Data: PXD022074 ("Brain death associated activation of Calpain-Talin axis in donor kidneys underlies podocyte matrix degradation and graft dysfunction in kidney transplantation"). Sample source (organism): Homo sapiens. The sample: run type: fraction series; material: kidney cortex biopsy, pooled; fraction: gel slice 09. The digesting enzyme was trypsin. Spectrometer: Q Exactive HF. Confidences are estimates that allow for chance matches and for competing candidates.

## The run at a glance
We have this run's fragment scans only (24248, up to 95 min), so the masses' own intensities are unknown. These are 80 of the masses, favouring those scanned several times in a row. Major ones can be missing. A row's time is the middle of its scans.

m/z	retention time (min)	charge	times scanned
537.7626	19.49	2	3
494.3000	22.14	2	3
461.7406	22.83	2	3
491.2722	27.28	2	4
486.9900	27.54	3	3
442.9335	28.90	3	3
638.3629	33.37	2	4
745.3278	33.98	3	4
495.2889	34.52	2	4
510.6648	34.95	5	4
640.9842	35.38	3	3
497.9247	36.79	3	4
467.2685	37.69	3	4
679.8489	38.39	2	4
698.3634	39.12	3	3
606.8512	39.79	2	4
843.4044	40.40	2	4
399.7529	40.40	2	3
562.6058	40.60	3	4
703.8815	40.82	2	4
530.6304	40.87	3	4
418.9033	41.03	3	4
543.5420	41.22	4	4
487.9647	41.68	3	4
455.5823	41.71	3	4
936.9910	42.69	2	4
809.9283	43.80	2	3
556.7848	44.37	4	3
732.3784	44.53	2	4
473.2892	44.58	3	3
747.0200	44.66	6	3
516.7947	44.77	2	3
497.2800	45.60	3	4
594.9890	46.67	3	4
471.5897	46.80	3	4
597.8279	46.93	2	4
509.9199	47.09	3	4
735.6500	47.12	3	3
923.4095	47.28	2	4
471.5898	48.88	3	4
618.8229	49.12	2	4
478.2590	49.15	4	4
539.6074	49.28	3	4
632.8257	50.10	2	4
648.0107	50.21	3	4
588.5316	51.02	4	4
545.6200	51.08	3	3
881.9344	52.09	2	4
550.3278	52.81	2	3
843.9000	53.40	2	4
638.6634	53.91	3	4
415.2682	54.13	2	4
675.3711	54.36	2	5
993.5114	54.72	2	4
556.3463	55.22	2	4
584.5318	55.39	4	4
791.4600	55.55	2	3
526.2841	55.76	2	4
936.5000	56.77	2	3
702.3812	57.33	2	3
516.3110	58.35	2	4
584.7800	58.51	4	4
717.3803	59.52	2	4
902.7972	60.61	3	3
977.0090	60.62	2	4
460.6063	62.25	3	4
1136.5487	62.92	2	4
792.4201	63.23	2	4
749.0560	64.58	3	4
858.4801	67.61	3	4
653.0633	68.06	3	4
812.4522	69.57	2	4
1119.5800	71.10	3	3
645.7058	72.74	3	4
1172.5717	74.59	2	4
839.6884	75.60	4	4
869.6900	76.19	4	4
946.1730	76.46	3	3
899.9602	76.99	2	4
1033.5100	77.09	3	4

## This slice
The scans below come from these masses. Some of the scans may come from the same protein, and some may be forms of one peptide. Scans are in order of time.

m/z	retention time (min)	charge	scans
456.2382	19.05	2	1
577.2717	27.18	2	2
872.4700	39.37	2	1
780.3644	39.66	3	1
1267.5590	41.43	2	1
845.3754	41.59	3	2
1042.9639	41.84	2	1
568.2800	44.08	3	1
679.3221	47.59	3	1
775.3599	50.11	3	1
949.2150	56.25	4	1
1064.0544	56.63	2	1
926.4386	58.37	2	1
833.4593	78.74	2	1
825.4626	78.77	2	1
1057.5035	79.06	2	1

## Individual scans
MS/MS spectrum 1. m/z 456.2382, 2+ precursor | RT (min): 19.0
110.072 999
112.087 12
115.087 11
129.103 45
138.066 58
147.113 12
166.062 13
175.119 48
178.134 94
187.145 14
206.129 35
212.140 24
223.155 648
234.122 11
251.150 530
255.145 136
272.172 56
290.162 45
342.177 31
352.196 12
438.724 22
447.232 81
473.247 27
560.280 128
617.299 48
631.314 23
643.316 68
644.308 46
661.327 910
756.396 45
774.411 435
Candidate: HLTSNSPR 99%
Source protein: Junction plakoglobin (JUP, P14923)
Peak assignments: 175.119 = y1+; 272.172 = y2+; 473.247 = y4+; 560.280 = y5+; 661.327 = y6+; 774.411 = y7+; 251.150 = b2+; 352.196 = b3+; 255.145 = y2-NH3+; 342.177 = y3-NH3+; 643.316 = y6-H2O+; 756.396 = y7-H2O+; 223.155 = a2+; 447.232 = precursor-H2O++; 110.072 = imm(H); 112.087 = imm(R-NH3)

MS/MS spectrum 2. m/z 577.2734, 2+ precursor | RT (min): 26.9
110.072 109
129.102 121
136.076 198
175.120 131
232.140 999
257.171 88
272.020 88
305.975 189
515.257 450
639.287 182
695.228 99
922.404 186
Candidate: YFGRDPADGR 90%
Source protein: Polyribonucleotide nucleotidyltransferase 1, mitochondrial (PNPT1, Q8TCS8)
Peak assignments: 175.120 = y1+; 232.140 = y2+; 515.257 = y5+; 639.287 = b5+; 922.404 = b8+; 136.076 = imm(Y)

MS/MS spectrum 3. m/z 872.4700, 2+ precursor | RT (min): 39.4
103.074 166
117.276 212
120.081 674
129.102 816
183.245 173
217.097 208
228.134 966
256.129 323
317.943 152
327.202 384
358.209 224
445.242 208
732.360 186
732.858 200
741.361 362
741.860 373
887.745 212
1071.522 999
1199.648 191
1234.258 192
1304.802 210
Candidate: LNVFAKPEATEVSPNK 90%
Source protein: Basal cell adhesion molecule (BCAM, P50895)
Peak assignments: 358.209 = y3+; 445.242 = y4+; 1071.522 = y10+; 1199.648 = y11+; 228.134 = b2+; 327.202 = b3+; 129.102 = y1-H2O+; 120.081 = imm(F)

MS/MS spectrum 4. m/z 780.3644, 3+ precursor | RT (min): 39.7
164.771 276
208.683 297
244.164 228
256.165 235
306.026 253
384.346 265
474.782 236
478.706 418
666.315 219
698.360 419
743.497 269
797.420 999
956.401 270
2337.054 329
Candidate: NGQRLEVPVEM(+15.99)NPEGYM(+15.99)TSR 60%
Source protein: Basal cell adhesion molecule (BCAM, P50895), if the peptide is right
Peak assignments: 956.401 = y8+; 478.706 = y8++; 698.360 = b6+; 797.420 = b7+

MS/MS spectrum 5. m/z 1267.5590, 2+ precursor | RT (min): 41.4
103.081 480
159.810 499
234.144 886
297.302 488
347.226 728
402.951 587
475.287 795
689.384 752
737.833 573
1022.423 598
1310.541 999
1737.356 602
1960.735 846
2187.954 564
Candidate: GQSGTYGC(+57.02)RVEDYDAADDVQLSK 90%
Source protein: Basal cell adhesion molecule (BCAM, P50895)
Peak assignments: 234.144 = y2+; 347.226 = y3+; 475.287 = y4+; 689.384 = y6+; 1310.541 = b12+; 1960.735 = b18+; 2187.954 = y19-NH3+

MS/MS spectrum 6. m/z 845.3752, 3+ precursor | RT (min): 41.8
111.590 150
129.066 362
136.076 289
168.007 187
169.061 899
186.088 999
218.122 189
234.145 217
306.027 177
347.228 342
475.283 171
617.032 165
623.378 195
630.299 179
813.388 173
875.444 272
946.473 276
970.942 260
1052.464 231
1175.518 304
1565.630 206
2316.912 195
The same neutral mass as scan 5, in a different charge state and at about the same time. Recurring here: scan 5's y2+, y3+ and y4+.
Candidate: GQSGTYGC(+57.02)RVEDYDAADDVQLSK 90%
Source protein: Basal cell adhesion molecule (BCAM, P50895)
Peak assignments: 234.145 = y2+; 347.228 = y3+; 475.283 = y4+; 875.444 = y8+; 946.473 = y9+; 970.942 = y17++; 1052.464 = y18++; 186.088 = b2+; 169.061 = b2-NH3+; 136.076 = imm(Y)

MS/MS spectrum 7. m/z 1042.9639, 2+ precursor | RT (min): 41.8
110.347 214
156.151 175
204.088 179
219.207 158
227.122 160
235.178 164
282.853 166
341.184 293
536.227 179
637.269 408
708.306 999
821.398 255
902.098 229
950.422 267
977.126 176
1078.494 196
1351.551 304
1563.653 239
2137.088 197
Candidate: GTLSVM(+15.99)EDSAQEIATC(+57.02)NSR 90%
Source protein: Basal cell adhesion molecule (BCAM, P50895)
Peak assignments: 536.227 = y4+; 637.269 = y5+; 708.306 = y6+; 821.398 = y7+; 950.422 = y8+; 1078.494 = y9+; 341.184 = b4-H2O+

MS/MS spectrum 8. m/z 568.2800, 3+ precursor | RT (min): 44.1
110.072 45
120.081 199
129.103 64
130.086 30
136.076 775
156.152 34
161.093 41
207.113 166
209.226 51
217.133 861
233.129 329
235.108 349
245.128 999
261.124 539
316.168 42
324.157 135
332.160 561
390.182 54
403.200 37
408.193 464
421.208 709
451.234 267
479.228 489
Candidate: no peptide assigned

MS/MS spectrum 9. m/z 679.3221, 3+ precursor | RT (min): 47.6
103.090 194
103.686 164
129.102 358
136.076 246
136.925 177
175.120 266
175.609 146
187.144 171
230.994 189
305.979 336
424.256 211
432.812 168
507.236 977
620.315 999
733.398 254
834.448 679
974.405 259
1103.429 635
Candidate: ADGSWREGDEVTLIC(+71.04)SAR 40%
Source protein: Basal cell adhesion molecule (BCAM, P50895), if the peptide is right
Peak assignments: 175.120 = y1+; 507.236 = y4+; 620.315 = y5+; 733.398 = y6+; 834.448 = y7+; 974.405 = b9+; 1103.429 = b10+

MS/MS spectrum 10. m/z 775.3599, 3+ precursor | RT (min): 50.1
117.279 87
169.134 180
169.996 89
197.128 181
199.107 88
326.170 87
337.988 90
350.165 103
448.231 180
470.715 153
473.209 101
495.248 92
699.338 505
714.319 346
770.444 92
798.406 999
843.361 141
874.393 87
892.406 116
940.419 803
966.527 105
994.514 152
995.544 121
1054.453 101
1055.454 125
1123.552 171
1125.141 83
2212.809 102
Candidate: N(+0.98)GQRLEVPVEM(+15.99)NPEGYMTSR 80%
Source protein: Basal cell adhesion molecule (BCAM, P50895), if the peptide is right
Peak assignments: 714.319 = y6+; 843.361 = y7+; 940.419 = y8+; 470.715 = y8++; 1054.453 = y9+; 699.338 = b6+; 798.406 = b7+; 448.231 = b8++; 994.514 = b9+; 1123.552 = b10+; 966.527 = a9+; 169.134 = int(VP-CO); 197.128 = int(VP); 326.170 = int(EVP); 1055.454 = y9+ M+1

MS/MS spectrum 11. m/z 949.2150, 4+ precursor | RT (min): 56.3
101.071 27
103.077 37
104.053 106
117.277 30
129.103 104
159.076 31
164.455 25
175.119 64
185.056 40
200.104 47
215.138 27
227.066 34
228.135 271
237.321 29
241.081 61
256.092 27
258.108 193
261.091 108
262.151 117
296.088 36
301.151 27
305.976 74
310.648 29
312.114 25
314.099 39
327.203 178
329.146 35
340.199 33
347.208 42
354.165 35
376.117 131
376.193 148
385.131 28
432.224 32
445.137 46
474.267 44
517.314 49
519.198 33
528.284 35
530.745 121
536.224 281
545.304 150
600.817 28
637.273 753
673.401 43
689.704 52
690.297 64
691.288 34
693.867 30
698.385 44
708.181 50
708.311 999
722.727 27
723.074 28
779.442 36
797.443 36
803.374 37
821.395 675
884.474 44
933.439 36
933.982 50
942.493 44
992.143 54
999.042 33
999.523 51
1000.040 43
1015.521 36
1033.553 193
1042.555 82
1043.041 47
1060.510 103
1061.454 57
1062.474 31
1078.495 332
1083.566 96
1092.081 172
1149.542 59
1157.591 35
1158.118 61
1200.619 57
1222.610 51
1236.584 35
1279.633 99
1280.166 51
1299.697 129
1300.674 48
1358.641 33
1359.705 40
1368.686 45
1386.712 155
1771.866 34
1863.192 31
Compared with scan 7, this peptide measures about 1708.92 Da heavier. Recurring here: scan 7's y4+, y5+, y6+, y7+ and y9+.
Candidate: LNVFAKPEATEVSPNKGTLSVMEDSAQEIATC(+57.02)NSR 99%
Source protein: Basal cell adhesion molecule (BCAM, P50895)
Peak assignments: 175.119 = y1+; 262.151 = y2+; 376.193 = y3+; 536.224 = y4+; 637.273 = y5+; 708.311 = y6+; 821.395 = y7+; 1078.495 = y9+; 1149.542 = y10+; 1236.584 = y11+; 803.374 = y22+++; 228.135 = b2+; 327.203 = b3+; 474.267 = b4+; 545.304 = b5+; 673.401 = b6+; 1200.619 = b11+; 600.817 = b11++; 1299.697 = b12+; 1386.712 = b13+; 693.867 = b13++; 942.493 = b18++; 999.042 = b19++; 1042.555 = b20++; 1092.081 = b21++; 1157.591 = b22++; 1279.633 = b24++; 519.198 = y4-NH3+; 690.297 = y6-H2O+; 691.288 = y6-NH3+; 1061.454 = y9-NH3+; 530.745 = y9-H2O++; 528.284 = b5-NH3+; 933.982 = b18-NH3++; 1033.553 = b20-H2O++; 1083.566 = b21-NH3++; 517.314 = a5+; 159.076 = int(GT); 200.104 = int(AQ); 215.138 = int(TL); 258.108 = int(QE); 261.091 = int(ME); 329.146 = int(AQE); 340.199 = int(PNK); 347.208 = int(FAK); 376.117 = int(MED); 432.224 = int(NVFA); 101.071 = imm(Q); 104.053 = imm(M)

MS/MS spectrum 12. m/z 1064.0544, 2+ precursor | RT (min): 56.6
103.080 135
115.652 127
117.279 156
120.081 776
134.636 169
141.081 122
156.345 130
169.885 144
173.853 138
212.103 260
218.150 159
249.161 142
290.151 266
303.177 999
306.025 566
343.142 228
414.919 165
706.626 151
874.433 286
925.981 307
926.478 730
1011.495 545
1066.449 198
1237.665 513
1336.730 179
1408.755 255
Candidate: LYPNMTAVLLHNTQLDQR 90%
Source protein: Polyribonucleotide nucleotidyltransferase 1, mitochondrial (PNPT1, Q8TCS8)
Peak assignments: 303.177 = y2+; 874.433 = y7+; 1011.495 = y8+; 1237.665 = y10+; 1336.730 = y11+; 925.981 = y16++; 249.161 = a2+; 343.142 = int(PNM)

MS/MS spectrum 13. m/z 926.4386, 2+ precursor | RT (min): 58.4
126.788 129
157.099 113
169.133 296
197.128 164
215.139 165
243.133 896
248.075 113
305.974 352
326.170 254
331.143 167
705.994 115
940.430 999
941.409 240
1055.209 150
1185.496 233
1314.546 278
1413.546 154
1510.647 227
Candidate: LEVPVEMNPEGYMTSR 90%
Source protein: Basal cell adhesion molecule (BCAM, P50895)
Peak assignments: 940.430 = y8+; 1185.496 = y10+; 1314.546 = y11+; 1510.647 = y13+; 243.133 = b2+; 215.139 = a2+; 169.133 = int(VP-CO); 197.128 = int(VP); 326.170 = int(EVP)

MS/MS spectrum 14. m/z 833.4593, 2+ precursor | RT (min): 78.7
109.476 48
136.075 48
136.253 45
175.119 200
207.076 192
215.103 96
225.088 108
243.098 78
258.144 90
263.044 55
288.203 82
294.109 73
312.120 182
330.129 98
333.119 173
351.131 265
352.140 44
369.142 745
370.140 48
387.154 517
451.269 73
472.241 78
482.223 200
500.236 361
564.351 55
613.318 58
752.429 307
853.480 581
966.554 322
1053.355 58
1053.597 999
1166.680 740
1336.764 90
Candidate: (+42.01)-EASGLLSLTSTLYLR 85%
Source protein: Basal cell adhesion molecule (BCAM, P50895)
Peak assignments: 175.119 = y1+; 288.203 = y2+; 451.269 = y3+; 564.351 = y4+; 752.429 = y6+; 853.480 = y7+; 966.554 = y8+; 1053.597 = y9+; 1166.680 = y10+; 243.098 = b2+; 330.129 = b3+; 387.154 = b4+; 500.236 = b5+; 613.318 = b6+; 225.088 = b2-H2O+; 312.120 = b3-H2O+; 369.142 = b4-H2O+; 482.223 = b5-H2O+; 215.103 = a2+; 472.241 = a5+; 258.144 = int(SGL); 136.075 = imm(Y)

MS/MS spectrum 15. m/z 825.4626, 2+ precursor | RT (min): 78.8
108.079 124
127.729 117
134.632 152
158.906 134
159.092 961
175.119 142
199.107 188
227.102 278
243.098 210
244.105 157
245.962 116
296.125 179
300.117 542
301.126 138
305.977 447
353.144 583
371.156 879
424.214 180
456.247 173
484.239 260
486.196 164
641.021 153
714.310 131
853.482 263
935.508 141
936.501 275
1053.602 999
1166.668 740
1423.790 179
Candidate: (+26.02)-EASGLLSLTSTLYLR 40%
Source protein: Basal cell adhesion molecule (BCAM, P50895), if the peptide is right
Peak assignments: 175.119 = y1+; 853.482 = y7+; 1053.602 = y9+; 1166.668 = y10+; 1423.790 = y13+; 227.102 = b2+; 371.156 = b4+; 484.239 = b5+; 296.125 = b3-H2O+; 353.144 = b4-H2O+; 199.107 = a2+; 456.247 = a5+

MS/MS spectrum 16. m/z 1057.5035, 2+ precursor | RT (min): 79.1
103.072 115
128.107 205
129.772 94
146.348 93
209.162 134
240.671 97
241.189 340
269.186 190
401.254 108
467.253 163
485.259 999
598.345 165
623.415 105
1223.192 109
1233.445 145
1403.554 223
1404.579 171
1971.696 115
Candidate: (+42.01)-LLTDILGIEDYNGDMDFK 40%
Source protein: Polyribonucleotide nucleotidyltransferase 1, mitochondrial (PNPT1, Q8TCS8), if the peptide is right
Peak assignments: 1403.554 = y12+; 269.186 = b2+; 485.259 = b4+; 598.345 = b5+; 467.253 = b4-H2O+; 128.107 = a1+; 241.189 = a2+

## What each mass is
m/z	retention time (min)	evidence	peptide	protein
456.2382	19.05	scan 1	HLTSNSPR	JUP
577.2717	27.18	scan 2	YFGRDPADGR	PNPT1
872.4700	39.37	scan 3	LNVFAKPEATEVSPNK	BCAM
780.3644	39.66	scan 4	NGQRLEVPVEM(+15.99)NPEGYM(+15.99)TSR (uncertain)	BCAM, if the peptide is right
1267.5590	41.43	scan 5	GQSGTYGC(+57.02)RVEDYDAADDVQLSK	BCAM
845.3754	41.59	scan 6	GQSGTYGC(+57.02)RVEDYDAADDVQLSK	BCAM
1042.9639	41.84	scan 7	GTLSVM(+15.99)EDSAQEIATC(+57.02)NSR	BCAM
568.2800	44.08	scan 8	unknown	-
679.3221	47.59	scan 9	ADGSWREGDEVTLIC(+71.04)SAR (only a guess)	BCAM, if the peptide is right
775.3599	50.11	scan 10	N(+0.98)GQRLEVPVEM(+15.99)NPEGYMTSR (uncertain)	BCAM, if the peptide is right
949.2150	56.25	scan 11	LNVFAKPEATEVSPNKGTLSVMEDSAQEIATC(+57.02)NSR	BCAM
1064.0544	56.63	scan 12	LYPNMTAVLLHNTQLDQR	PNPT1
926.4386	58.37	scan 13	LEVPVEMNPEGYMTSR	BCAM
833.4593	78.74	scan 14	(+42.01)-EASGLLSLTSTLYLR	BCAM
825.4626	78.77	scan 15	(+26.02)-EASGLLSLTSTLYLR (only a guess)	BCAM, if the peptide is right
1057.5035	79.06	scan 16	(+42.01)-LLTDILGIEDYNGDMDFK (only a guess)	PNPT1, if the peptide is right

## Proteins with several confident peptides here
- Scans 2 and 12: 2 peptides of Polyribonucleotide nucleotidyltransferase 1, mitochondrial (PNPT1, Q8TCS8). These scans cover residues 698-715 and 735-744 of its 783 residues. Scan 16 may belong here too.
- Scans 3, 5, 6, 7, 11, 13 and 14: 6 peptides of Basal cell adhesion molecule (BCAM, P50895). These scans cover residues 141-175, 192-207, 211-225 and 330-352 of its 628 residues. Scans 4, 9, 10 and 15 may belong here too.